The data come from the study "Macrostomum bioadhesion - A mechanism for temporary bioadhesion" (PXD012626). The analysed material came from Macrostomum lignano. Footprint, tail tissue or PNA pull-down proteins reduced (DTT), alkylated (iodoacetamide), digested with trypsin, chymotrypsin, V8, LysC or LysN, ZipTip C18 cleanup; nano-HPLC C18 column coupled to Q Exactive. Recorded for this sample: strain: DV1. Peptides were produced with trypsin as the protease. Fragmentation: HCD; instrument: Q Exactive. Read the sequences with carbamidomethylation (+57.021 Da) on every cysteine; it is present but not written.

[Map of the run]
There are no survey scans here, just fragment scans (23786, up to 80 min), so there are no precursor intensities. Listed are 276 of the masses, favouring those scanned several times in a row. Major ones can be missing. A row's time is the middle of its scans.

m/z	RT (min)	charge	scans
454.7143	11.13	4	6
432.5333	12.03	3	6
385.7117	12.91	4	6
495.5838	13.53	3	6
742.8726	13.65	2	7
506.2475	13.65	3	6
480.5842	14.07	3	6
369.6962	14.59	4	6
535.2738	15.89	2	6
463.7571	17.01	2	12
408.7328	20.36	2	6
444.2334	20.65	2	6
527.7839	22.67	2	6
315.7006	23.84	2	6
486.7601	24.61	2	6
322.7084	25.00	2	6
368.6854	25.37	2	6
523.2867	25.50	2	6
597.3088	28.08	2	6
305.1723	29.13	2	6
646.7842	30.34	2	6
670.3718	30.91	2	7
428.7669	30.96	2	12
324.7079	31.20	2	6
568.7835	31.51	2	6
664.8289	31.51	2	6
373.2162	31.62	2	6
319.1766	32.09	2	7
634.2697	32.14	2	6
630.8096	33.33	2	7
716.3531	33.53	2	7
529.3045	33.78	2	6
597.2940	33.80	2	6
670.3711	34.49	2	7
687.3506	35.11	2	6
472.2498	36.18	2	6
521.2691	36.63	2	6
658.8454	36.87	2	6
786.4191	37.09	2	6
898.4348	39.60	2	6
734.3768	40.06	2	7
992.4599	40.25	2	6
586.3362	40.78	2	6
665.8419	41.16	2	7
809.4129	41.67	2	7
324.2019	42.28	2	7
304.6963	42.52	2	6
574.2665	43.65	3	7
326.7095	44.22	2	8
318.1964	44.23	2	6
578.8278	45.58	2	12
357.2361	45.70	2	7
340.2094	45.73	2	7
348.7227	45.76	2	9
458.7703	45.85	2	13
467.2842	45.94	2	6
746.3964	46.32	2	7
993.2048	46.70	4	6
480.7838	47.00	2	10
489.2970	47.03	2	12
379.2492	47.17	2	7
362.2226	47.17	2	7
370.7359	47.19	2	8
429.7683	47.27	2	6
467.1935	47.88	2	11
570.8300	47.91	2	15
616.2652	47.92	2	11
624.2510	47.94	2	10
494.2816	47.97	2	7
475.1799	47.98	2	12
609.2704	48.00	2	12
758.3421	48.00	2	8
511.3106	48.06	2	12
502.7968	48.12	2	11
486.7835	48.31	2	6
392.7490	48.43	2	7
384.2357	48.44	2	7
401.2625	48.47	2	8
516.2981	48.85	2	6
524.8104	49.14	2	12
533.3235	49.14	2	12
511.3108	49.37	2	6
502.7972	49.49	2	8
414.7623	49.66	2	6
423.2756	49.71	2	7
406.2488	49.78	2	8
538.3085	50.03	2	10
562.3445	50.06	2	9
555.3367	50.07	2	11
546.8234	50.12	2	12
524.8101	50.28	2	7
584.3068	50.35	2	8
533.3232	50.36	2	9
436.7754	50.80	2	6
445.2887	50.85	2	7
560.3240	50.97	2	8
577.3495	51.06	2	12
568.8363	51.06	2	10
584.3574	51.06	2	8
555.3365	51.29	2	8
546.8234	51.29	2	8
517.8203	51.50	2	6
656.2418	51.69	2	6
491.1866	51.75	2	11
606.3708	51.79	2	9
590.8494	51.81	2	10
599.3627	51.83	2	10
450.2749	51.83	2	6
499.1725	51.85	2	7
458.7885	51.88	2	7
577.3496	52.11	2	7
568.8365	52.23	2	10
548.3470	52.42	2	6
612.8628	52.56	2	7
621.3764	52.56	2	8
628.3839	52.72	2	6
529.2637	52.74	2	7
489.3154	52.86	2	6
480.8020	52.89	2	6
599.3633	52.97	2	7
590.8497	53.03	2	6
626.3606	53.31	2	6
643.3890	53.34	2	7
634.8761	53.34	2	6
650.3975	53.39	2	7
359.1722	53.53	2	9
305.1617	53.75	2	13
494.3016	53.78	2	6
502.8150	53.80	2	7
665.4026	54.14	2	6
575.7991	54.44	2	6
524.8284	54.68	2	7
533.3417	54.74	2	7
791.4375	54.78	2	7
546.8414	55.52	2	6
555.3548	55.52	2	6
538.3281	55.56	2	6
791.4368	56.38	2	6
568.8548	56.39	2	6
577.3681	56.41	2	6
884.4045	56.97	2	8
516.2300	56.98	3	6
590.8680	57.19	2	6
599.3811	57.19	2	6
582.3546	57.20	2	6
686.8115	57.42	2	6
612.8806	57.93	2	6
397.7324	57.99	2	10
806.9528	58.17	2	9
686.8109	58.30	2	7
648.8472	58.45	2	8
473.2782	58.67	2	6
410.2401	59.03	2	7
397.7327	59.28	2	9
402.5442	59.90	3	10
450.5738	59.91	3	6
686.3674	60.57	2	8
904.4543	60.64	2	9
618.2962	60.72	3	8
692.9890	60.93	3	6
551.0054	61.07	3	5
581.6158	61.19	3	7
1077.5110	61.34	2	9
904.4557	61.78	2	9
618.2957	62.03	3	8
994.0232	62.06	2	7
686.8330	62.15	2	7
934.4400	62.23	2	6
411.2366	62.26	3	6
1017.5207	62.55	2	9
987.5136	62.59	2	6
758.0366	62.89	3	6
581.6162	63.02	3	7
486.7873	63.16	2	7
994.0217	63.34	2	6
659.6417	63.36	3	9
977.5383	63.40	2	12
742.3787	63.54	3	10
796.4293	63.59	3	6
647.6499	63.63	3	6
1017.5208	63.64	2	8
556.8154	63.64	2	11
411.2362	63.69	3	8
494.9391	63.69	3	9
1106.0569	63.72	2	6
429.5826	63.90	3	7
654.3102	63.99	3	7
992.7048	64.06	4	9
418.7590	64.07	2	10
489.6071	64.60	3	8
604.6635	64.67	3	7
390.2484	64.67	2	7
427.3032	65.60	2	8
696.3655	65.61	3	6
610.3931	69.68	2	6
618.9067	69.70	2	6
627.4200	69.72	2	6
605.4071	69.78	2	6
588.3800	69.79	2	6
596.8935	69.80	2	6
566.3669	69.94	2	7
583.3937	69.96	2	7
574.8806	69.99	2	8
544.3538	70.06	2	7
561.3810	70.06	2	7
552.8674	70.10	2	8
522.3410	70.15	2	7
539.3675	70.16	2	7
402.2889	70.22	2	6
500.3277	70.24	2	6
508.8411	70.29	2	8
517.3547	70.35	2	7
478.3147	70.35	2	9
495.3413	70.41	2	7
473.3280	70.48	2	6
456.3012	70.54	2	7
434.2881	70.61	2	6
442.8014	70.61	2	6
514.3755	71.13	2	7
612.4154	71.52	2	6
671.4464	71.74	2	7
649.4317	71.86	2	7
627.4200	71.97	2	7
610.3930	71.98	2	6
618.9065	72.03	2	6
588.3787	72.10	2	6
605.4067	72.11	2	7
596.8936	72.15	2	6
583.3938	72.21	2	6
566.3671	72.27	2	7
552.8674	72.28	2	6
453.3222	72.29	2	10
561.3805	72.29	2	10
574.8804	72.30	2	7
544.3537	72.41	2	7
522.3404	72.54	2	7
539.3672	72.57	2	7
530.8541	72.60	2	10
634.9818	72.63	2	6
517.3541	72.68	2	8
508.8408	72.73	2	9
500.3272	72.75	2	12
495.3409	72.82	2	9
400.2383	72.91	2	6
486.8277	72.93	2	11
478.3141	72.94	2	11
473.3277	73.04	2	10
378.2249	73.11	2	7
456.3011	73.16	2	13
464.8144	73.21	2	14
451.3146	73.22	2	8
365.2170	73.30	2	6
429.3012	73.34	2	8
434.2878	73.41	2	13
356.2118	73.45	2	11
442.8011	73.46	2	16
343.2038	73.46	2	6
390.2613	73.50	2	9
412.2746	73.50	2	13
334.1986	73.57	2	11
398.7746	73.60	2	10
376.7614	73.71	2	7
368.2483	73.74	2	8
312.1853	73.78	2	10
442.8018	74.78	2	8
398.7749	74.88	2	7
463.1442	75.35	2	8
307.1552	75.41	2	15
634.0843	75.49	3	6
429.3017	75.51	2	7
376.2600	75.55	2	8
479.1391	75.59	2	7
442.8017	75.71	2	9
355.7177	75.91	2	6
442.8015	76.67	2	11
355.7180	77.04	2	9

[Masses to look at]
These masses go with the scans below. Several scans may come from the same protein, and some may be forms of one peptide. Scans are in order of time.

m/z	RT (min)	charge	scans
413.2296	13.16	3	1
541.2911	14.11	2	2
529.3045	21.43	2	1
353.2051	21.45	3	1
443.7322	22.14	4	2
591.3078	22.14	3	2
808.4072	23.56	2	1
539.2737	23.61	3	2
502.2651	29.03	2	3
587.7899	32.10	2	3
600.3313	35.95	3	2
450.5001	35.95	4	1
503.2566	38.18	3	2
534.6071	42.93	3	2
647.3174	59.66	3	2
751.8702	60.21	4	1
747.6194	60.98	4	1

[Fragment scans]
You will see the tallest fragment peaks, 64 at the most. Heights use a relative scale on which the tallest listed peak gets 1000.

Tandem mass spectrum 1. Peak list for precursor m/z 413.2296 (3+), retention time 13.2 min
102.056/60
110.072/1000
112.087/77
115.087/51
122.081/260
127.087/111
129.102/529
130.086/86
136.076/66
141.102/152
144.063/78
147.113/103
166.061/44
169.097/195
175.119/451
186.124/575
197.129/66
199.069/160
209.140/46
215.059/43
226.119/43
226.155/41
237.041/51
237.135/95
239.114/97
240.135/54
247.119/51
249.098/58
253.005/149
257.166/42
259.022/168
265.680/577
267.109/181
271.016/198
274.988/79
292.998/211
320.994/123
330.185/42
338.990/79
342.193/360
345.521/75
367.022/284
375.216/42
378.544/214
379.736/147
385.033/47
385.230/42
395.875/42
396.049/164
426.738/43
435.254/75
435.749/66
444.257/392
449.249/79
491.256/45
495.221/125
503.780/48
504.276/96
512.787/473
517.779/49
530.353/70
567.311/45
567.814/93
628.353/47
Annotation: 175.119 -> y(1), 530.353 -> y(4), 265.680 -> y(4)++, 379.736 -> y(6)++, 444.257 -> y(7)++, 512.787 -> y(8)++, 342.193 -> y(8)+++, 375.216 -> y(9)+++, 385.230 -> y(3)-NH3, 257.166 -> y(4)-NH3++, 628.353 -> y(5)-NH3, 435.254 -> y(7)-H2O++, 503.780 -> y(8)-H2O++, 504.276 -> y(8)-NH3++, 186.124 -> a(2), 209.140 -> internal VH-CO, 237.135 -> internal VH, 239.114 -> internal HE-CO, 249.098 -> internal HE-H2O, 267.109 -> internal HE, 495.221 -> internal HEID, 102.056 -> imm. E, 110.072 -> imm. H, 112.087 -> imm. R-NH3
Candidates, best first:
#1 NVHEIDKARR [98%]
Protein: Paramyosin (A0A1I8JI03)

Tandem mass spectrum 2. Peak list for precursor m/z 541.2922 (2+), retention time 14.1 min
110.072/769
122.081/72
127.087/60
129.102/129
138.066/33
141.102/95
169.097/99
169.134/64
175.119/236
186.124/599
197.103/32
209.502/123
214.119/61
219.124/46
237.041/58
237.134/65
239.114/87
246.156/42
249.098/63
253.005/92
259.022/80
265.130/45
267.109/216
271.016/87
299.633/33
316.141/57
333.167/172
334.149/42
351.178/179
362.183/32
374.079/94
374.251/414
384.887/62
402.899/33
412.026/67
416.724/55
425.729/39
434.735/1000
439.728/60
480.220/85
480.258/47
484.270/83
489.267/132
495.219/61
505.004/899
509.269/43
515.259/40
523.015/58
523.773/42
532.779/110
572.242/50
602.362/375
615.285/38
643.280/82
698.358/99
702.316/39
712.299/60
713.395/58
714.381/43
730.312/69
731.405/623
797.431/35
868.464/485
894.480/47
Against scan 1, the neutral mass is about 156.10 Da lighter. Recurring here: that scan's y(1). Moved by the same mass, divided by the ion's charge: scan 1's y(4) to 374.251 (y(3) here), y(8)++ to 434.735 (y(7)++ here).
Annotation: 175.119 -> y(1), 246.156 -> y(2), 374.251 -> y(3), 602.362 -> y(5), 731.405 -> y(6), 868.464 -> y(7), 434.735 -> y(7)++, 484.270 -> y(8)++, 214.119 -> b(2), 351.178 -> b(3), 480.220 -> b(4), 713.395 -> y(6)-H2O, 714.381 -> y(6)-NH3, 425.729 -> y(7)-H2O++, 333.167 -> b(3)-H2O, 334.149 -> b(3)-NH3, 186.124 -> a(2), 532.779 -> p-NH3++, 237.134 -> internal VH, 239.114 -> internal HE-CO, 249.098 -> internal HE-H2O, 267.109 -> internal HE, 495.219 -> internal HEID, 110.072 -> imm. H
Candidates, best first:
#1 NVHEIDKAR [99%]
Protein: Paramyosin (A0A1I8JI03)

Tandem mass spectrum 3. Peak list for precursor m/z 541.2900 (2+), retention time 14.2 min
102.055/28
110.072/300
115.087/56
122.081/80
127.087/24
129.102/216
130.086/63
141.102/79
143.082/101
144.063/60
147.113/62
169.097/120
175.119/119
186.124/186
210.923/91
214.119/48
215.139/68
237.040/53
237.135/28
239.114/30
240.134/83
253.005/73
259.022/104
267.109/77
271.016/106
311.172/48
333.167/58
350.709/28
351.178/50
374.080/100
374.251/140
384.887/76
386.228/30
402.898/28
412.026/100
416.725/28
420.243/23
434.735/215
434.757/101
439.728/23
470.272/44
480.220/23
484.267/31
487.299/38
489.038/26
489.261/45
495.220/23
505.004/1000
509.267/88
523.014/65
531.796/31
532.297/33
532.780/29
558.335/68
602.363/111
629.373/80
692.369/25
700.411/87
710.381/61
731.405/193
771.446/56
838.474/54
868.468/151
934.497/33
Same precursor as scan 2 and at about the same time. Recurring here: scan 2's b(4), y(1), y(3), y(5), y(6), y(7), y(7)++ and y(8)++.
Annotation: 175.119 -> y(1), 374.251 -> y(3), 602.363 -> y(5), 731.405 -> y(6), 868.468 -> y(7), 434.735 -> y(7)++, 484.267 -> y(8)++, 214.119 -> b(2), 351.178 -> b(3), 480.220 -> b(4), 333.167 -> b(3)-H2O, 186.124 -> a(2), 532.780 -> p-NH3++, 495.220 -> internal HEID, 102.055 -> imm. E, 110.072 -> imm. H
Candidates, best first:
#1 NVHEIDKAR [99%]
Protein: Paramyosin (A0A1I8JI03)

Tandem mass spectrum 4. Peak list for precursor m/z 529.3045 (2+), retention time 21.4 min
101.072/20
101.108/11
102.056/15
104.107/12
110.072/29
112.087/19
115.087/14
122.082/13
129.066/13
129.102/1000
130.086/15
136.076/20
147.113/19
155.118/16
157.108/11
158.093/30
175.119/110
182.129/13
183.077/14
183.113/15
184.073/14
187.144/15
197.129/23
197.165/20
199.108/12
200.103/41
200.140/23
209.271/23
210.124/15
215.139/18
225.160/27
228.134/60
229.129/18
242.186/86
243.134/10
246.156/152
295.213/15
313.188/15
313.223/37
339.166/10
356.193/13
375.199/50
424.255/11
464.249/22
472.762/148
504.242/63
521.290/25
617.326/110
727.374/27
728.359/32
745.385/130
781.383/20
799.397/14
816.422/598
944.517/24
Annotation: 175.119 -> y(1), 246.156 -> y(2), 375.199 -> y(3), 504.242 -> y(4), 617.326 -> y(5), 745.385 -> y(6), 816.422 -> y(7), 944.517 -> y(8), 472.762 -> y(8)++, 242.186 -> b(2), 313.223 -> b(3), 157.108 -> y(1)-H2O, 158.093 -> y(1)-NH3, 229.129 -> y(2)-NH3, 727.374 -> y(6)-H2O, 728.359 -> y(6)-NH3, 799.397 -> y(7)-NH3, 464.249 -> y(8)-NH3++, 225.160 -> b(2)-NH3, 295.213 -> b(3)-H2O, 424.255 -> b(4)-NH3, 200.103 -> internal AQ, 200.140 -> internal KA, 215.139 -> internal LE-CO, 243.134 -> internal LE, 313.188 -> internal AQL, 101.072 -> imm. Q, 101.108 -> imm. K, 102.056 -> imm. E, 112.087 -> imm. R-NH3
Candidates, best first:
#1 LKAQLEEAR [99%]
Protein: Paramyosin (A0A1I8JI03)

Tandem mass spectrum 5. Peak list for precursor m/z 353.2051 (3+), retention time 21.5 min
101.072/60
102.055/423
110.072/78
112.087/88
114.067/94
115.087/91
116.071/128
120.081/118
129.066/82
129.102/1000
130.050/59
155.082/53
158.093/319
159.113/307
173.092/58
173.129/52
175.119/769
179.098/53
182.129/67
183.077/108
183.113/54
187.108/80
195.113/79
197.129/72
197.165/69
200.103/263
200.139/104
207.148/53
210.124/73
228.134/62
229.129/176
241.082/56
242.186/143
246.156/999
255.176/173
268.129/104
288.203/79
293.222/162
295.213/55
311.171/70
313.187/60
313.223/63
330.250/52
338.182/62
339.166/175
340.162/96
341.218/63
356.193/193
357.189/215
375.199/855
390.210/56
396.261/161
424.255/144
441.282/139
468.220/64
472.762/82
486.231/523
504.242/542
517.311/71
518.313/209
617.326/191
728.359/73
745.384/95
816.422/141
Same neutral mass as scan 4, in a different charge state and at about the same time. The peaks in common include scan 4's y(1), y(2), y(3), y(4), y(5), y(6), y(7) and y(8)++.
Annotation: 175.119 -> y(1), 246.156 -> y(2), 375.199 -> y(3), 504.242 -> y(4), 617.326 -> y(5), 745.384 -> y(6), 816.422 -> y(7), 472.762 -> y(8)++, 242.186 -> b(2), 313.223 -> b(3), 441.282 -> b(4), 158.093 -> y(1)-NH3, 229.129 -> y(2)-NH3, 357.189 -> y(3)-H2O, 179.098 -> y(3)-H2O++, 486.231 -> y(4)-H2O, 728.359 -> y(6)-NH3, 295.213 -> b(3)-H2O, 424.255 -> b(4)-NH3, 200.103 -> internal AQ, 200.139 -> internal KA, 313.187 -> internal AQL, 101.072 -> imm. Q, 102.055 -> imm. E, 112.087 -> imm. R-NH3
Candidates, best first:
#1 LKAQLEEAR [99%]
Protein: Paramyosin (A0A1I8JI03)

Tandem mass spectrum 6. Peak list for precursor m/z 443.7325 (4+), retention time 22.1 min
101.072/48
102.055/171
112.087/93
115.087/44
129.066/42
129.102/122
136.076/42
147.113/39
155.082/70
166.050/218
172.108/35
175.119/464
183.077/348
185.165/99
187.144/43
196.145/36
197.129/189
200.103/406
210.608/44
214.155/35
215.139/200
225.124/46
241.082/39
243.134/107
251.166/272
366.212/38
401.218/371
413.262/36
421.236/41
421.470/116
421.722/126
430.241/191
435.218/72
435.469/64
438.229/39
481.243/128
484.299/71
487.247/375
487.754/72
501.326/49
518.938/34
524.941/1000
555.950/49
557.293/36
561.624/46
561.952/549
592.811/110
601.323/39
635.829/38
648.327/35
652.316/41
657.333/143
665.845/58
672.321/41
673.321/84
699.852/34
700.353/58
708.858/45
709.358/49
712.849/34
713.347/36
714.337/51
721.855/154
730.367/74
Annotation: 175.119 -> y(1), 501.326 -> y(4), 251.166 -> y(4)++, 366.212 -> y(6)++, 430.241 -> y(7)++, 487.754 -> y(8)++, 601.323 -> y(10)++, 401.218 -> y(10)+++, 665.845 -> y(11)++, 730.367 -> y(12)++, 487.247 -> y(12)+++, 524.941 -> y(13)+++, 200.103 -> b(2), 413.262 -> y(3)-NH3, 484.299 -> y(4)-NH3, 421.236 -> y(7)-H2O++, 557.293 -> y(9)-NH3++, 592.811 -> y(10)-NH3++, 657.333 -> y(11)-NH3++, 721.855 -> y(12)-NH3++, 183.077 -> b(2)-NH3, 172.108 -> a(2), 215.139 -> internal LE-CO, 225.124 -> internal LE-H2O, 243.134 -> internal LE, 101.072 -> imm. Q, 102.055 -> imm. E, 112.087 -> imm. R-NH3
Candidates, best first:
#1 AQLEEARDQTEAVRR [99%]
Protein: Paramyosin (A0A1I8JI03)

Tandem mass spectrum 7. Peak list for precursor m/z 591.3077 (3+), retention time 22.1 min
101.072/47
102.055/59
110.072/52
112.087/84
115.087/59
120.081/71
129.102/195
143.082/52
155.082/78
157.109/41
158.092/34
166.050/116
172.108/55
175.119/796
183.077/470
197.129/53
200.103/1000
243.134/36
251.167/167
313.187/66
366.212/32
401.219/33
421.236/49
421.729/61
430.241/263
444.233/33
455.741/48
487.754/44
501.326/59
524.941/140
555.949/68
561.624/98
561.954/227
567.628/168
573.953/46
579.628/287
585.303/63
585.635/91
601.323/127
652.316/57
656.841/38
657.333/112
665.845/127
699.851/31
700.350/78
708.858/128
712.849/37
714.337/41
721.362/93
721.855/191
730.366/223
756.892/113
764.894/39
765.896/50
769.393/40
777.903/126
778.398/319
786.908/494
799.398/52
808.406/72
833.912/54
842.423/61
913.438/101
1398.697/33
The same neutral mass as scan 6, at another charge and at about the same time. The peaks in common include scan 6's y(4)++, y(6)++, y(7)++, y(8)++, y(10)++, y(11)++, y(12)++ and y(13)+++.
Annotation: 175.119 -> y(1), 501.326 -> y(4), 251.167 -> y(4)++, 366.212 -> y(6)++, 430.241 -> y(7)++, 487.754 -> y(8)++, 601.323 -> y(10)++, 665.845 -> y(11)++, 730.366 -> y(12)++, 786.908 -> y(13)++, 524.941 -> y(13)+++, 567.628 -> y(14)+++, 200.103 -> b(2), 313.187 -> b(3), 913.438 -> b(8), 799.398 -> b(14)++, 157.109 -> y(1)-H2O, 158.092 -> y(1)-NH3, 421.236 -> y(7)-H2O++, 421.729 -> y(7)-NH3++, 656.841 -> y(11)-H2O++, 657.333 -> y(11)-NH3++, 721.855 -> y(12)-NH3++, 777.903 -> y(13)-H2O++, 778.398 -> y(13)-NH3++, 842.423 -> y(14)-NH3++, 183.077 -> b(2)-NH3, 172.108 -> a(2), 585.303 -> p-H2O+++, 585.635 -> p-NH3+++, 243.134 -> internal LE, 101.072 -> imm. Q, 102.055 -> imm. E, 112.087 -> imm. R-NH3
Candidates, best first:
#1 AQLEEARDQTEAVRR [99%]
Protein: Paramyosin (A0A1I8JI03)

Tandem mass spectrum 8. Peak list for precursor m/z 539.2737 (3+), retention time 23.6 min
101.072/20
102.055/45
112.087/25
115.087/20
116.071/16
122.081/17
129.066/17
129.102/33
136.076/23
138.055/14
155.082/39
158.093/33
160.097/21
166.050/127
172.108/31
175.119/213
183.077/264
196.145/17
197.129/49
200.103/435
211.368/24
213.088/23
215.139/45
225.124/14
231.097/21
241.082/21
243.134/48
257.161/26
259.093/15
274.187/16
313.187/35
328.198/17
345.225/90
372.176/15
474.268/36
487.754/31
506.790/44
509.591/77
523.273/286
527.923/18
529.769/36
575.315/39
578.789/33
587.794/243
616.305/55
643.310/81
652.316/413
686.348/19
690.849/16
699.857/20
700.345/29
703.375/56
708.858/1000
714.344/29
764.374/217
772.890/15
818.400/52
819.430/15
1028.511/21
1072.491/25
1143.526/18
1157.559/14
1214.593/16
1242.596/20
Relative to scan 6, the neutral mass is about 156.10 Da lighter. Shared peaks include that scan's b(2) and y(1). Shifted by that mass, divided by the ion's charge: that scan's y(4) to 345.225 (y(3) here), y(10)++ to 523.273 (y(9)++ here), y(11)++ to 587.794 (y(10)++ here), y(12)++ to 652.316 (y(11)++ here).
Annotation: 175.119 -> y(1), 274.187 -> y(2), 345.225 -> y(3), 474.268 -> y(4), 575.315 -> y(5), 703.375 -> y(6), 818.400 -> y(7), 487.754 -> y(8)++, 523.273 -> y(9)++, 587.794 -> y(10)++, 652.316 -> y(11)++, 708.858 -> y(12)++, 772.890 -> y(13)++, 200.103 -> b(2), 313.187 -> b(3), 158.093 -> y(1)-NH3, 257.161 -> y(2)-NH3, 328.198 -> y(3)-NH3, 686.348 -> y(6)-NH3, 1028.511 -> y(9)-NH3, 1157.559 -> y(10)-NH3, 578.789 -> y(10)-H2O++, 643.310 -> y(11)-H2O++, 699.857 -> y(12)-H2O++, 700.345 -> y(12)-NH3++, 764.374 -> y(13)-NH3++, 183.077 -> b(2)-NH3, 172.108 -> a(2), 213.088 -> internal TE-H2O, 215.139 -> internal LE-CO, 225.124 -> internal LE-H2O, 231.097 -> internal TE, 241.082 -> internal EE-H2O, 243.134 -> internal LE, 259.093 -> internal EE, 372.176 -> internal LEE, 101.072 -> imm. Q, 102.055 -> imm. E, 112.087 -> imm. R-NH3
Candidates, best first:
#1 AQLEEARDQTEAVR [99%]
Protein: Paramyosin (A0A1I8JI03)

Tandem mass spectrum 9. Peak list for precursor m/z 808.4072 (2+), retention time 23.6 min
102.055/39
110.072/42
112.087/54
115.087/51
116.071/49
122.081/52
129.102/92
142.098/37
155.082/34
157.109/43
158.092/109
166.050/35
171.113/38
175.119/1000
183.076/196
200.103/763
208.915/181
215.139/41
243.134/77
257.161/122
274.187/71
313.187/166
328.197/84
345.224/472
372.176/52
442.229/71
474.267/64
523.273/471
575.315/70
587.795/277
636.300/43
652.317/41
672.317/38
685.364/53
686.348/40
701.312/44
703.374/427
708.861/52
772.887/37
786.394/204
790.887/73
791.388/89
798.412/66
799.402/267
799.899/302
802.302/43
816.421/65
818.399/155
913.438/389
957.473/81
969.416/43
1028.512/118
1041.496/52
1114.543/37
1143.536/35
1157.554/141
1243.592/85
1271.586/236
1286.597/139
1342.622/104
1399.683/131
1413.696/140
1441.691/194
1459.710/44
The same neutral mass as scan 8, at another charge and at about the same time. The peaks in common include scan 8's y(5), y(6), y(7), y(9)++, y(10)++, y(11)++, y(12)++ and y(13)++.
Annotation: 175.119 -> y(1), 274.187 -> y(2), 345.224 -> y(3), 474.267 -> y(4), 575.315 -> y(5), 703.374 -> y(6), 818.399 -> y(7), 523.273 -> y(9)++, 587.795 -> y(10)++, 652.317 -> y(11)++, 708.861 -> y(12)++, 772.887 -> y(13)++, 200.103 -> b(2), 313.187 -> b(3), 442.229 -> b(4), 798.412 -> b(7), 913.438 -> b(8), 1041.496 -> b(9), 1271.586 -> b(11), 636.300 -> b(11)++, 1342.622 -> b(12), 1441.691 -> b(13), 157.109 -> y(1)-H2O, 158.092 -> y(1)-NH3, 257.161 -> y(2)-NH3, 328.197 -> y(3)-NH3, 685.364 -> y(6)-H2O, 686.348 -> y(6)-NH3, 957.473 -> y(8)-NH3, 1028.512 -> y(9)-NH3, 1157.554 -> y(10)-NH3, 1286.597 -> y(11)-NH3, 1399.683 -> y(12)-NH3, 183.076 -> b(2)-NH3, 1243.592 -> a(11), 1413.696 -> a(13), 799.402 -> p-H2O++, 799.899 -> p-NH3++, 171.113 -> internal AV, 215.139 -> internal LE-CO, 243.134 -> internal LE, 372.176 -> internal LEE, 102.055 -> imm. E, 112.087 -> imm. R-NH3
Candidates, best first:
#1 AQLEEARDQTEAVR [99%]
Protein: Paramyosin (A0A1I8JI03)

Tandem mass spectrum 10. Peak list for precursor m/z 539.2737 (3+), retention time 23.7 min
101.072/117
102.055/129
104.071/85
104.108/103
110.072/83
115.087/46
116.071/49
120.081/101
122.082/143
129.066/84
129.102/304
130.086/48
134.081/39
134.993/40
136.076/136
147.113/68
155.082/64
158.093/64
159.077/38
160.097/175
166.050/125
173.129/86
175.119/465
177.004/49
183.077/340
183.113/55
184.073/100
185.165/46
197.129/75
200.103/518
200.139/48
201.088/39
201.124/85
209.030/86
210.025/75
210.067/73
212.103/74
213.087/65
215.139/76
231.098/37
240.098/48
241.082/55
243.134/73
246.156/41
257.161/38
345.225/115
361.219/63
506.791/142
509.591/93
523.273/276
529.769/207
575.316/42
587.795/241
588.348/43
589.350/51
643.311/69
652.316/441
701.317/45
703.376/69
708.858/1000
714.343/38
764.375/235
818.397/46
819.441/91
Same precursor as scan 8 and at about the same time. Shared peaks include scan 8's y(3), y(5), y(6), y(7), y(9)++, y(10)++, y(11)++ and y(12)++.
Annotation: 175.119 -> y(1), 345.225 -> y(3), 575.316 -> y(5), 703.376 -> y(6), 818.397 -> y(7), 523.273 -> y(9)++, 587.795 -> y(10)++, 652.316 -> y(11)++, 708.858 -> y(12)++, 200.103 -> b(2), 158.093 -> y(1)-NH3, 257.161 -> y(2)-NH3, 643.311 -> y(11)-H2O++, 764.375 -> y(13)-NH3++, 183.077 -> b(2)-NH3, 201.088 -> internal EA, 213.087 -> internal TE-H2O, 215.139 -> internal LE-CO, 231.098 -> internal TE, 243.134 -> internal LE, 101.072 -> imm. Q, 102.055 -> imm. E
Candidates, best first:
#1 AQLEEARDQTEAVR [99%]
Protein: Paramyosin (A0A1I8JI03)

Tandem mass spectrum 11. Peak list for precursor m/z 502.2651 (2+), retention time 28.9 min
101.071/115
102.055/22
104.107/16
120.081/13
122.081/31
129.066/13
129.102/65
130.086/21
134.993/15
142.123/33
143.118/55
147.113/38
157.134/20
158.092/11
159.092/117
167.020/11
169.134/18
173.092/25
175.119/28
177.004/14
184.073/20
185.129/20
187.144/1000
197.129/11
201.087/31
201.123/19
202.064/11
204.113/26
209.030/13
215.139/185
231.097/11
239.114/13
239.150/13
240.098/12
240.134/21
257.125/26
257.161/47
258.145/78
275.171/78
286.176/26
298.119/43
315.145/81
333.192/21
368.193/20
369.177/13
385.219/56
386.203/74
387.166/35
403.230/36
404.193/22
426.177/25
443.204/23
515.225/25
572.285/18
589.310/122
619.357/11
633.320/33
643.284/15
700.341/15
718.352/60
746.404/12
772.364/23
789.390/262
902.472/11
Annotation: 147.113 -> y(1), 275.171 -> y(2), 403.230 -> y(3), 589.310 -> y(4), 718.352 -> y(5), 789.390 -> y(6), 902.472 -> y(7), 215.139 -> b(2), 286.176 -> b(3), 129.102 -> y(1)-H2O, 130.086 -> y(1)-NH3, 257.161 -> y(2)-H2O, 258.145 -> y(2)-NH3, 385.219 -> y(3)-H2O, 386.203 -> y(3)-NH3, 572.285 -> y(4)-NH3, 700.341 -> y(5)-H2O, 772.364 -> y(6)-NH3, 197.129 -> b(2)-H2O, 187.144 -> a(2), 157.134 -> internal LA-CO, 173.092 -> internal AE-CO, 185.129 -> internal LA, 201.087 -> internal AE, 257.125 -> internal QQ, 315.145 -> internal WQ, 387.166 -> internal AEW, 443.204 -> internal WQQ, 515.225 -> internal AEWQ, 101.071 -> imm. Q, 102.055 -> imm. E, 159.092 -> imm. W
Candidates, best first:
#1 TLAEWQQK [99%]
Protein: Paramyosin (A0A1I8JI03)

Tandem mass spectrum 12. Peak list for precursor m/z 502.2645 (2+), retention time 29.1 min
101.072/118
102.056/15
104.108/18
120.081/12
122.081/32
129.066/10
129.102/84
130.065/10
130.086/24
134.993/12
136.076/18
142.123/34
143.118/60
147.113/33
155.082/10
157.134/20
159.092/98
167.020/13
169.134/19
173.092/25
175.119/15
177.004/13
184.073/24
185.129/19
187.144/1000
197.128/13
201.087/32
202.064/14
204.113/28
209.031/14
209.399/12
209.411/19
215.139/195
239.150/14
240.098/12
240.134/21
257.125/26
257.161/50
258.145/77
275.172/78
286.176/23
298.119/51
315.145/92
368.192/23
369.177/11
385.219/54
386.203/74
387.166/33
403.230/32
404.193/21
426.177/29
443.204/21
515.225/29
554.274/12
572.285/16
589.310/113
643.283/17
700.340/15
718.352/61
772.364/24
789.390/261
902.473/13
Same precursor as scan 11 and at about the same time. Recurring here: scan 11's b(3), y(1), y(2), y(3), y(4), y(5), y(6) and y(7).
Annotation: 147.113 -> y(1), 275.172 -> y(2), 403.230 -> y(3), 589.310 -> y(4), 718.352 -> y(5), 789.390 -> y(6), 902.473 -> y(7), 215.139 -> b(2), 286.176 -> b(3), 129.102 -> y(1)-H2O, 130.086 -> y(1)-NH3, 257.161 -> y(2)-H2O, 258.145 -> y(2)-NH3, 385.219 -> y(3)-H2O, 386.203 -> y(3)-NH3, 572.285 -> y(4)-NH3, 700.340 -> y(5)-H2O, 772.364 -> y(6)-NH3, 197.128 -> b(2)-H2O, 187.144 -> a(2), 157.134 -> internal LA-CO, 173.092 -> internal AE-CO, 185.129 -> internal LA, 201.087 -> internal AE, 257.125 -> internal QQ, 315.145 -> internal WQ, 387.166 -> internal AEW, 443.204 -> internal WQQ, 515.225 -> internal AEWQ, 101.072 -> imm. Q, 102.056 -> imm. E, 159.092 -> imm. W
Candidates, best first:
#1 TLAEWQQK [99%]
Protein: Paramyosin (A0A1I8JI03)

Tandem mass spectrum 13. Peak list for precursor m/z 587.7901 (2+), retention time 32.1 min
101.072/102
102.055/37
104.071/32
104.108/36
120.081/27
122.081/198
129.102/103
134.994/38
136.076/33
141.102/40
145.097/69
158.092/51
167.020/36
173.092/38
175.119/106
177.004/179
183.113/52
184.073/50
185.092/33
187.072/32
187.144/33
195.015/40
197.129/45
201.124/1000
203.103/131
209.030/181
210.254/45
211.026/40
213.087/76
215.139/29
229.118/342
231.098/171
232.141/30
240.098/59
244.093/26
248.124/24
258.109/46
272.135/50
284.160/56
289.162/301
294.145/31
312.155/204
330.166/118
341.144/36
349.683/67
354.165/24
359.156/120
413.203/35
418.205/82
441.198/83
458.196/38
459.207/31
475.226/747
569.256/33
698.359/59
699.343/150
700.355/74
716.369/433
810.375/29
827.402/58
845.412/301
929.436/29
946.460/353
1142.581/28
Annotation: 175.119 -> y(1), 232.141 -> y(2), 289.162 -> y(3), 418.205 -> y(4), 475.226 -> y(5), 716.369 -> y(7), 845.412 -> y(8), 946.460 -> y(9), 229.118 -> b(2), 330.166 -> b(3), 459.207 -> b(4), 700.355 -> b(6), 158.092 -> y(1)-NH3, 272.135 -> y(3)-NH3, 458.196 -> y(5)-NH3, 698.359 -> y(7)-H2O, 699.343 -> y(7)-NH3, 349.683 -> y(7)-H2O++, 827.402 -> y(8)-H2O, 929.436 -> y(9)-NH3, 312.155 -> b(3)-H2O, 441.198 -> b(4)-H2O, 569.256 -> b(5)-H2O, 201.124 -> a(2), 187.072 -> internal GE, 187.144 -> internal LT-CO, 197.129 -> internal LT-H2O, 203.103 -> internal TE-CO, 213.087 -> internal TE-H2O, 215.139 -> internal LT, 231.098 -> internal TE, 240.098 -> internal EQ-H2O, 244.093 -> internal GEG, 258.109 -> internal EQ, 341.144 -> internal TEQ-H2O, 359.156 -> internal TEQ, 101.072 -> imm. Q, 102.055 -> imm. E
Candidates, best first:
#1 DLTEQLGEGGR [99%]
Protein: Paramyosin (A0A1I8JI03)

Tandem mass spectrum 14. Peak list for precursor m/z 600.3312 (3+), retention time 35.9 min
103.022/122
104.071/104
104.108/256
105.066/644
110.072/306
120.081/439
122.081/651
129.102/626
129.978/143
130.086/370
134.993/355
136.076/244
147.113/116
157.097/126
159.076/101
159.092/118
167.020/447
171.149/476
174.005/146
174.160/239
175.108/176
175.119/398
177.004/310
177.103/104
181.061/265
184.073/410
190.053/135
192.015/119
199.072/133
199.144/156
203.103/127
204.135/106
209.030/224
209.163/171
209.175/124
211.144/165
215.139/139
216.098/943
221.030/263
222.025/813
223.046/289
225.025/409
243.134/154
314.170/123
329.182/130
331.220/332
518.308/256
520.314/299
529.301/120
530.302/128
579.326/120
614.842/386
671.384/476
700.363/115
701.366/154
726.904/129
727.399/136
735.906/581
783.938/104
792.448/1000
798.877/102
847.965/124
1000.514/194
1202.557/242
Annotation: 175.119 -> y(1), 331.220 -> y(2), 579.326 -> y(9)++, 614.842 -> y(10)++, 671.384 -> y(11)++, 735.906 -> y(12)++, 792.448 -> y(13)++, 216.098 -> b(2), 329.182 -> b(3), 726.904 -> y(12)-H2O++, 727.399 -> y(12)-NH3++, 783.938 -> y(13)-NH3++, 847.965 -> y(14)-NH3++, 199.072 -> b(2)-NH3, 314.170 -> internal EIA
Candidates, best first:
#1 SQLEIAQLKQDVDRR [99%]
Protein: Paramyosin (A0A1I8JI03)

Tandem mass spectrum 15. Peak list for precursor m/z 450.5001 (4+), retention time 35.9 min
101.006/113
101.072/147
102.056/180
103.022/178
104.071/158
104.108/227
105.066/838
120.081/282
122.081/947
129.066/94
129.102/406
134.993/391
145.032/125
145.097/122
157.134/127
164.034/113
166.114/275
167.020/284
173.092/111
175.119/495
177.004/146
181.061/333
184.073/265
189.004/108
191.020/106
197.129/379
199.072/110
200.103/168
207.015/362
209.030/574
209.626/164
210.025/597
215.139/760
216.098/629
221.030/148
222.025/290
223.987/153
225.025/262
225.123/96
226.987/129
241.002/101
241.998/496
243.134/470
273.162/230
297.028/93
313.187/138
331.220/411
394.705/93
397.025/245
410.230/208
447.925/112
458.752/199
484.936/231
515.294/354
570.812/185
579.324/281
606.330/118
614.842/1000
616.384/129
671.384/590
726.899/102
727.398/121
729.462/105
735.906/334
The same neutral mass as scan 14, in a different charge state and at about the same time. The peaks in common include scan 14's b(2), y(1), y(2), y(9)++, y(10)++, y(11)++ and y(12)++.
Annotation: 175.119 -> y(1), 331.220 -> y(2), 166.114 -> y(2)++, 273.162 -> y(4)++, 394.705 -> y(6)++, 458.752 -> y(7)++, 515.294 -> y(8)++, 579.324 -> y(9)++, 614.842 -> y(10)++, 410.230 -> y(10)+++, 671.384 -> y(11)++, 447.925 -> y(11)+++, 735.906 -> y(12)++, 216.098 -> b(2), 570.812 -> y(9)-NH3++, 606.330 -> y(10)-NH3++, 726.899 -> y(12)-H2O++, 727.398 -> y(12)-NH3++, 199.072 -> b(2)-NH3, 313.187 -> internal IAQ, 101.072 -> imm. Q, 102.056 -> imm. E
Candidates, best first:
#1 SQLEIAQLKQDVDRR [99%]
Protein: Paramyosin (A0A1I8JI03)

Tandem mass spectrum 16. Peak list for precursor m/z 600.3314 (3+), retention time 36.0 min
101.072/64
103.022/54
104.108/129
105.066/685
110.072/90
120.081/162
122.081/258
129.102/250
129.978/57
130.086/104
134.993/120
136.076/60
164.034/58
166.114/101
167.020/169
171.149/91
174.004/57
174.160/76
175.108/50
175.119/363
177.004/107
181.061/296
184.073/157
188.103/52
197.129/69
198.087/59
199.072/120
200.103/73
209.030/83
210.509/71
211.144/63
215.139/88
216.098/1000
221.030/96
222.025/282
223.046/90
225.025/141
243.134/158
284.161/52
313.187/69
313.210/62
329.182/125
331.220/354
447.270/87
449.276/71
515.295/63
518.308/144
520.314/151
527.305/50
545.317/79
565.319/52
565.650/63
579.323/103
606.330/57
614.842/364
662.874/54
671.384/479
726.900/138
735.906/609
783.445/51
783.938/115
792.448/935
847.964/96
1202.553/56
The same precursor as scan 14 and at about the same time. Recurring here: scan 14's b(3), y(1), y(2), y(9)++, y(10)++, y(11)++, y(12)++ and y(13)++.
Annotation: 175.119 -> y(1), 331.220 -> y(2), 166.114 -> y(2)++, 545.317 -> y(4), 515.295 -> y(8)++, 579.323 -> y(9)++, 614.842 -> y(10)++, 671.384 -> y(11)++, 735.906 -> y(12)++, 792.448 -> y(13)++, 216.098 -> b(2), 329.182 -> b(3), 313.210 -> y(2)-H2O, 527.305 -> y(4)-H2O, 606.330 -> y(10)-NH3++, 662.874 -> y(11)-NH3++, 726.900 -> y(12)-H2O++, 783.445 -> y(13)-H2O++, 783.938 -> y(13)-NH3++, 847.964 -> y(14)-NH3++, 198.087 -> b(2)-H2O, 199.072 -> b(2)-NH3, 188.103 -> a(2), 200.103 -> internal AQ, 215.139 -> internal LE-CO, 243.134 -> internal LE, 313.187 -> internal IAQ, 101.072 -> imm. Q
Candidates, best first:
#1 SQLEIAQLKQDVDRR [99%]
Protein: Paramyosin (A0A1I8JI03)

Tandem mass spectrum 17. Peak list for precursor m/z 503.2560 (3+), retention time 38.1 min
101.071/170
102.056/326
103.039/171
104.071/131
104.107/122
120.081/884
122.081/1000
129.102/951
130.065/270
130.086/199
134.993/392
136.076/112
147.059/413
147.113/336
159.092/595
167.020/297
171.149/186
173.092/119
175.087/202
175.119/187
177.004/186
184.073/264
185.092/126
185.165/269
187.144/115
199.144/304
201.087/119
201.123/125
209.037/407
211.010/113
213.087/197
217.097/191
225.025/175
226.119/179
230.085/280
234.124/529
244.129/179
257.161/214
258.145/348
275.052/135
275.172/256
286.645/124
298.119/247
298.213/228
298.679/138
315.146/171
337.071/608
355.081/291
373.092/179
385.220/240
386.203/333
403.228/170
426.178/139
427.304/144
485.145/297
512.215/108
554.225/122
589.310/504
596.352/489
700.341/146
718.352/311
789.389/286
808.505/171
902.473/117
Relative to scan 11, this peptide measures about 504.23 Da heavier. Shared peaks include that scan's y(1), y(2), y(3), y(4), y(5), y(6) and y(7).
Annotation: 147.113 -> y(1), 275.172 -> y(2), 403.228 -> y(3), 589.310 -> y(4), 718.352 -> y(5), 789.389 -> y(6), 902.473 -> y(7), 129.102 -> y(1)-H2O, 130.086 -> y(1)-NH3, 257.161 -> y(2)-H2O, 258.145 -> y(2)-NH3, 385.220 -> y(3)-H2O, 386.203 -> y(3)-NH3, 286.645 -> y(4)-NH3++, 700.341 -> y(5)-H2O, 234.124 -> a(2), 101.071 -> imm. Q, 102.056 -> imm. E, 120.081 -> imm. F, 159.092 -> imm. W
Candidates, best first:
#1 NFDKTLAEWQQK [99%]
Protein: Paramyosin (A0A1I8JI03)

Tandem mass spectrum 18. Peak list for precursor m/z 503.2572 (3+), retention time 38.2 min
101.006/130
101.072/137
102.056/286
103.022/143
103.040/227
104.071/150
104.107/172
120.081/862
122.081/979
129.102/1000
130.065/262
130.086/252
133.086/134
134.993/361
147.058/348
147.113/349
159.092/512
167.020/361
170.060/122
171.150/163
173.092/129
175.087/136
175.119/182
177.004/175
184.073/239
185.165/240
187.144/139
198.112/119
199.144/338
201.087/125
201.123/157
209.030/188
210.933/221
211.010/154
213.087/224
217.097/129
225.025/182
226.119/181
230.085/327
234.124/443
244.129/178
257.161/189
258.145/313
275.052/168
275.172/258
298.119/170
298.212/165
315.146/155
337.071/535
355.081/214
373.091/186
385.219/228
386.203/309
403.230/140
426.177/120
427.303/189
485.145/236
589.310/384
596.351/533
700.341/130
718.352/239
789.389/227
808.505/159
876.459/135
Same precursor as scan 17 and at about the same time. Shared peaks include that scan's y(1), y(2), y(3), y(4), y(5) and y(6).
Annotation: 147.113 -> y(1), 275.172 -> y(2), 403.230 -> y(3), 589.310 -> y(4), 718.352 -> y(5), 789.389 -> y(6), 129.102 -> y(1)-H2O, 130.086 -> y(1)-NH3, 257.161 -> y(2)-H2O, 258.145 -> y(2)-NH3, 385.219 -> y(3)-H2O, 386.203 -> y(3)-NH3, 700.341 -> y(5)-H2O, 234.124 -> a(2), 101.072 -> imm. Q, 102.056 -> imm. E, 120.081 -> imm. F, 159.092 -> imm. W
Candidates, best first:
#1 NFDKTLAEWQQK [99%]
Protein: Paramyosin (A0A1I8JI03)

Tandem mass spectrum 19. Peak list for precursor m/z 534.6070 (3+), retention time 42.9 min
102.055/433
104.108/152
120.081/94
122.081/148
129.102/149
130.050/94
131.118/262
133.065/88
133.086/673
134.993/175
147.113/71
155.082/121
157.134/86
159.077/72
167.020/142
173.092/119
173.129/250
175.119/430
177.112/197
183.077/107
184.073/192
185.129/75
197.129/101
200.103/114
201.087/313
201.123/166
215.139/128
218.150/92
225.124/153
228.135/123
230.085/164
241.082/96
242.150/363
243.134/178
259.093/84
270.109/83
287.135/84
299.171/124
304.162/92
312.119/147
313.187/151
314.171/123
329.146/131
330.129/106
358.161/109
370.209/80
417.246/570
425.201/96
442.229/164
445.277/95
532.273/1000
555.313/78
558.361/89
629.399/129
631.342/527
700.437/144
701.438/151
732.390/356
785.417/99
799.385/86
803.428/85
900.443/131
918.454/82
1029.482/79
Annotation: 175.119 -> y(1), 304.162 -> y(2), 417.246 -> y(3), 532.273 -> y(4), 631.342 -> y(5), 732.390 -> y(6), 803.428 -> y(7), 918.454 -> y(8), 242.150 -> b(2), 313.187 -> b(3), 442.229 -> b(4), 555.313 -> b(5), 799.385 -> b(7), 287.135 -> y(2)-NH3, 785.417 -> y(7)-H2O, 900.443 -> y(8)-H2O, 1029.482 -> y(9)-H2O, 225.124 -> b(2)-NH3, 425.201 -> b(4)-NH3, 155.082 -> internal AT-H2O, 173.092 -> internal AT, 173.129 -> internal TV-CO, 183.077 -> internal AE-H2O, 200.103 -> internal QA, 201.087 -> internal AE, 201.123 -> internal TV, 215.139 -> internal EL-CO, 243.134 -> internal EL, 314.171 -> internal AEL, 329.146 -> internal QAE, 358.161 -> internal LED, 102.055 -> imm. E
Candidates, best first:
#1 LQAELEDATVDLER [99%]
Protein: Paramyosin (A0A1I8JI03)

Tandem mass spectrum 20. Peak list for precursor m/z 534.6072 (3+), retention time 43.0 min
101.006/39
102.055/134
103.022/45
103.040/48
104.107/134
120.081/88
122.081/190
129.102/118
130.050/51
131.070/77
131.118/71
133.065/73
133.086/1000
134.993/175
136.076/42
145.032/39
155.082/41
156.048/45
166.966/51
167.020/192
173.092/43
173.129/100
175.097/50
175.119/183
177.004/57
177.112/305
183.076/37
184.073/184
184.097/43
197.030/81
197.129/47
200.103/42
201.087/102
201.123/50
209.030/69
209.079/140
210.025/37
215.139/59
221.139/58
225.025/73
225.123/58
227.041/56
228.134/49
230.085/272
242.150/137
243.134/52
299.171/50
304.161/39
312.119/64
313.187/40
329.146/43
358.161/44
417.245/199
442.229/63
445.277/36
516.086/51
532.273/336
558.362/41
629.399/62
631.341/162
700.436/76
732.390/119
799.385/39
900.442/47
Same precursor as scan 19 and at about the same time. Recurring here: scan 19's b(4), b(7), y(1), y(2), y(3), y(4), y(5) and y(6).
Annotation: 175.119 -> y(1), 304.161 -> y(2), 417.245 -> y(3), 532.273 -> y(4), 631.341 -> y(5), 732.390 -> y(6), 242.150 -> b(2), 313.187 -> b(3), 442.229 -> b(4), 799.385 -> b(7), 900.442 -> y(8)-H2O, 225.123 -> b(2)-NH3, 329.146 -> internal QAE, 358.161 -> internal LED, 102.055 -> imm. E
Candidates, best first:
#1 LQAELEDATVDLER [99%]
Protein: Paramyosin (A0A1I8JI03)

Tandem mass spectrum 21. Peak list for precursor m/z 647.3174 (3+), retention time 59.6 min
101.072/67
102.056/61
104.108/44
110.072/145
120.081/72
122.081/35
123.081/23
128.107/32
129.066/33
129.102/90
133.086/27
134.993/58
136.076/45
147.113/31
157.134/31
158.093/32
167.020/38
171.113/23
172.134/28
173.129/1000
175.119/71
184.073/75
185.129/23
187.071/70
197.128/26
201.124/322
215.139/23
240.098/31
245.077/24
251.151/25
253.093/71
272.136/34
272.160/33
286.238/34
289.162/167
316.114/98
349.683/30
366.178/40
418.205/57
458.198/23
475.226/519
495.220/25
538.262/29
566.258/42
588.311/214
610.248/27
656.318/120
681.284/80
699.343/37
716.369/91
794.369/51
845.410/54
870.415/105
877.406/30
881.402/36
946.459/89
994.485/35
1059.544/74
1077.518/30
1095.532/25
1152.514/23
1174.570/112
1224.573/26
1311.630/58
Compared with scan 13, the neutral mass is about 765.36 Da heavier. The peaks in common include that scan's y(1), y(3), y(4), y(5), y(7), y(8) and y(9). Shifted by that mass: scan 13's b(2) to 994.485 (b(9) here), b(3) to 1095.532 (b(10) here), b(4) to 1224.573 (b(11) here).
Annotation: 175.119 -> y(1), 289.162 -> y(3), 418.205 -> y(4), 475.226 -> y(5), 588.311 -> y(6), 716.369 -> y(7), 845.410 -> y(8), 946.459 -> y(9), 1059.544 -> y(10), 1174.570 -> y(11), 1311.630 -> y(12), 656.318 -> y(12)++, 870.415 -> y(16)++, 201.124 -> b(2), 272.160 -> b(3), 881.402 -> b(8), 994.485 -> b(9), 1095.532 -> b(10), 1224.573 -> b(11), 158.093 -> y(1)-NH3, 272.136 -> y(3)-NH3, 458.198 -> y(5)-NH3, 699.343 -> y(7)-NH3, 349.683 -> y(7)-H2O++, 1077.518 -> b(10)-H2O, 173.129 -> a(2), 157.134 -> internal LA-CO, 171.113 -> internal LG, 185.129 -> internal LA, 187.071 -> internal AD, 197.128 -> internal LT-H2O, 215.139 -> internal LT, 245.077 -> internal DE, 251.151 -> internal IH, 253.093 -> internal HD, 316.114 -> internal ADE, 366.178 -> internal IHD, 495.220 -> internal DEIH, 101.072 -> imm. Q, 102.056 -> imm. E, 110.072 -> imm. H
Candidates, best first:
#1 SLADEIHDLTEQLGEGGR [99%]
Protein: Paramyosin (A0A1I8JI03)

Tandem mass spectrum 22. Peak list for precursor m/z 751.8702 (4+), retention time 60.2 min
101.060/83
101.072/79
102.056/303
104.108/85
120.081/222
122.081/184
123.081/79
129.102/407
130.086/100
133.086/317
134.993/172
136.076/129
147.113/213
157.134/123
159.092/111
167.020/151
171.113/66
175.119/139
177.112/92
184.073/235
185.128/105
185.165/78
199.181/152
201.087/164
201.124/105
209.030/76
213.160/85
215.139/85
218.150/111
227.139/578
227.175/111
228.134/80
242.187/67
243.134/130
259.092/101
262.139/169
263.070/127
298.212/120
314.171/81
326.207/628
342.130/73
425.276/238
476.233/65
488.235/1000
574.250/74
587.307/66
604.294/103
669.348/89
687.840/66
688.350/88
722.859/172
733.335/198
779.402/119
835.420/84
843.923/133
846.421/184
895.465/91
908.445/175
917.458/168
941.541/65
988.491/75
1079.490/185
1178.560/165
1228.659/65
Annotation: 147.113 -> y(1), 218.150 -> y(2), 476.233 -> y(4), 604.294 -> y(5), 733.335 -> y(6), 846.421 -> y(7), 917.458 -> y(8), 988.491 -> y(9), 722.859 -> b(12)++, 779.402 -> b(13)++, 843.923 -> b(14)++, 908.445 -> b(15)++, 129.102 -> y(1)-H2O, 130.086 -> y(1)-NH3, 201.124 -> y(2)-NH3, 101.072 -> imm. Q, 102.056 -> imm. E
Candidates, best first:
#1 RLEM[Oxidation]EKEELQAALEEAEAALEQEEAK at M+1 [90%]
Protein: Paramyosin (A0A1I8JI03)

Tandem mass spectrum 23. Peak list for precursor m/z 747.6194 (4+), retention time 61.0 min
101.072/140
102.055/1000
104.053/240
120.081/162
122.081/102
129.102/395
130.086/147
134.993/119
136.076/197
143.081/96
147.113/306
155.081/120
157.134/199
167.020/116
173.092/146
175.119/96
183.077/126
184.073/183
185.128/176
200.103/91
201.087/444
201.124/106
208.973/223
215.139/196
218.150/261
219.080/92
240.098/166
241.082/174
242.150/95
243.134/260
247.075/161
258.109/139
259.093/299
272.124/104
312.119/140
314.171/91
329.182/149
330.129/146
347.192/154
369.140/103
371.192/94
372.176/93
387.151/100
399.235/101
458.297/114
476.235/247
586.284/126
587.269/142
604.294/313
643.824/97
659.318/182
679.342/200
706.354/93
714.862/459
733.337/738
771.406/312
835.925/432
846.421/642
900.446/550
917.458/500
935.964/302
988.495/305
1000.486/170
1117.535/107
Annotation: 147.113 -> y(1), 218.150 -> y(2), 347.192 -> y(3), 476.235 -> y(4), 604.294 -> y(5), 733.337 -> y(6), 846.421 -> y(7), 917.458 -> y(8), 988.495 -> y(9), 1117.535 -> y(10), 399.235 -> b(3), 659.318 -> b(5), 643.824 -> b(10)++, 679.342 -> b(11)++, 714.862 -> b(12)++, 771.406 -> b(13)++, 835.925 -> b(14)++, 900.446 -> b(15)++, 935.964 -> b(16)++, 1000.486 -> b(17)++, 129.102 -> y(1)-H2O, 130.086 -> y(1)-NH3, 201.124 -> y(2)-NH3, 329.182 -> y(3)-H2O, 586.284 -> y(5)-H2O, 587.269 -> y(5)-NH3, 706.354 -> b(12)-NH3++, 143.081 -> internal AA, 157.134 -> internal AL-CO, 173.092 -> internal EA-CO, 183.077 -> internal EA-H2O, 185.128 -> internal AL, 200.103 -> internal QA, 201.087 -> internal EA, 215.139 -> internal LE-CO, 240.098 -> internal EQ-H2O, 241.082 -> internal EE-H2O, 242.150 -> internal LQ, 243.134 -> internal LE, 258.109 -> internal EQ, 259.093 -> internal EE, 272.124 -> internal AEA, 312.119 -> internal EEA-H2O, 314.171 -> internal ALE, 330.129 -> internal EEA, 369.140 -> internal EQE-H2O, 371.192 -> internal ELQ, 372.176 -> internal EEL, 387.151 -> internal EQE, 101.072 -> imm. Q, 102.055 -> imm. E, 104.053 -> imm. M
Candidates, best first:
#1 RLEMEKEELQAALEEAEAALEQEEAK [99%]
Protein: Paramyosin (A0A1I8JI03)

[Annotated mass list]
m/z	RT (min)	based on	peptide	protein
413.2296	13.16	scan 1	NVHEIDKARR	Paramyosin (A0A1I8JI03)
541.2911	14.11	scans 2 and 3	NVHEIDKAR	Paramyosin (A0A1I8JI03)
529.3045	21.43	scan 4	LKAQLEEAR	Paramyosin (A0A1I8JI03)
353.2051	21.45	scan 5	LKAQLEEAR	Paramyosin (A0A1I8JI03)
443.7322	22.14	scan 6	AQLEEARDQTEAVRR	Paramyosin (A0A1I8JI03)
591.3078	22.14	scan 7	AQLEEARDQTEAVRR	Paramyosin (A0A1I8JI03)
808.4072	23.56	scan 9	AQLEEARDQTEAVR	Paramyosin (A0A1I8JI03)
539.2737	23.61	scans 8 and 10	AQLEEARDQTEAVR	Paramyosin (A0A1I8JI03)
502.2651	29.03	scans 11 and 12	TLAEWQQK	Paramyosin (A0A1I8JI03)
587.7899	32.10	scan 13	DLTEQLGEGGR	Paramyosin (A0A1I8JI03)
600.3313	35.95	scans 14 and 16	SQLEIAQLKQDVDRR	Paramyosin (A0A1I8JI03)
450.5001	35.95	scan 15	SQLEIAQLKQDVDRR	Paramyosin (A0A1I8JI03)
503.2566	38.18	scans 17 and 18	NFDKTLAEWQQK	Paramyosin (A0A1I8JI03)
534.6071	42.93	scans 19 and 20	LQAELEDATVDLER	Paramyosin (A0A1I8JI03)
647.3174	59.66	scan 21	SLADEIHDLTEQLGEGGR	Paramyosin (A0A1I8JI03)
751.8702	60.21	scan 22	RLEM[Oxidation]EKEELQAALEEAEAALEQEEAK at M+1	Paramyosin (A0A1I8JI03)
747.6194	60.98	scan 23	RLEMEKEELQAALEEAEAALEQEEAK	Paramyosin (A0A1I8JI03)

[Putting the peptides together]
- Scans 1, 2, 3, 4, 5, 6, 7, 8, 9, 10, 11, 12, 13, 14, 15, 16, 17, 18, 19, 20, 21, 22 and 23: 12 peptides of Paramyosin (A0A1I8JI03). These scans cover residues 1447-1460, 1474-1485, 1510-1526, 1530-1583 and 1587-1601 of its 1988 residues.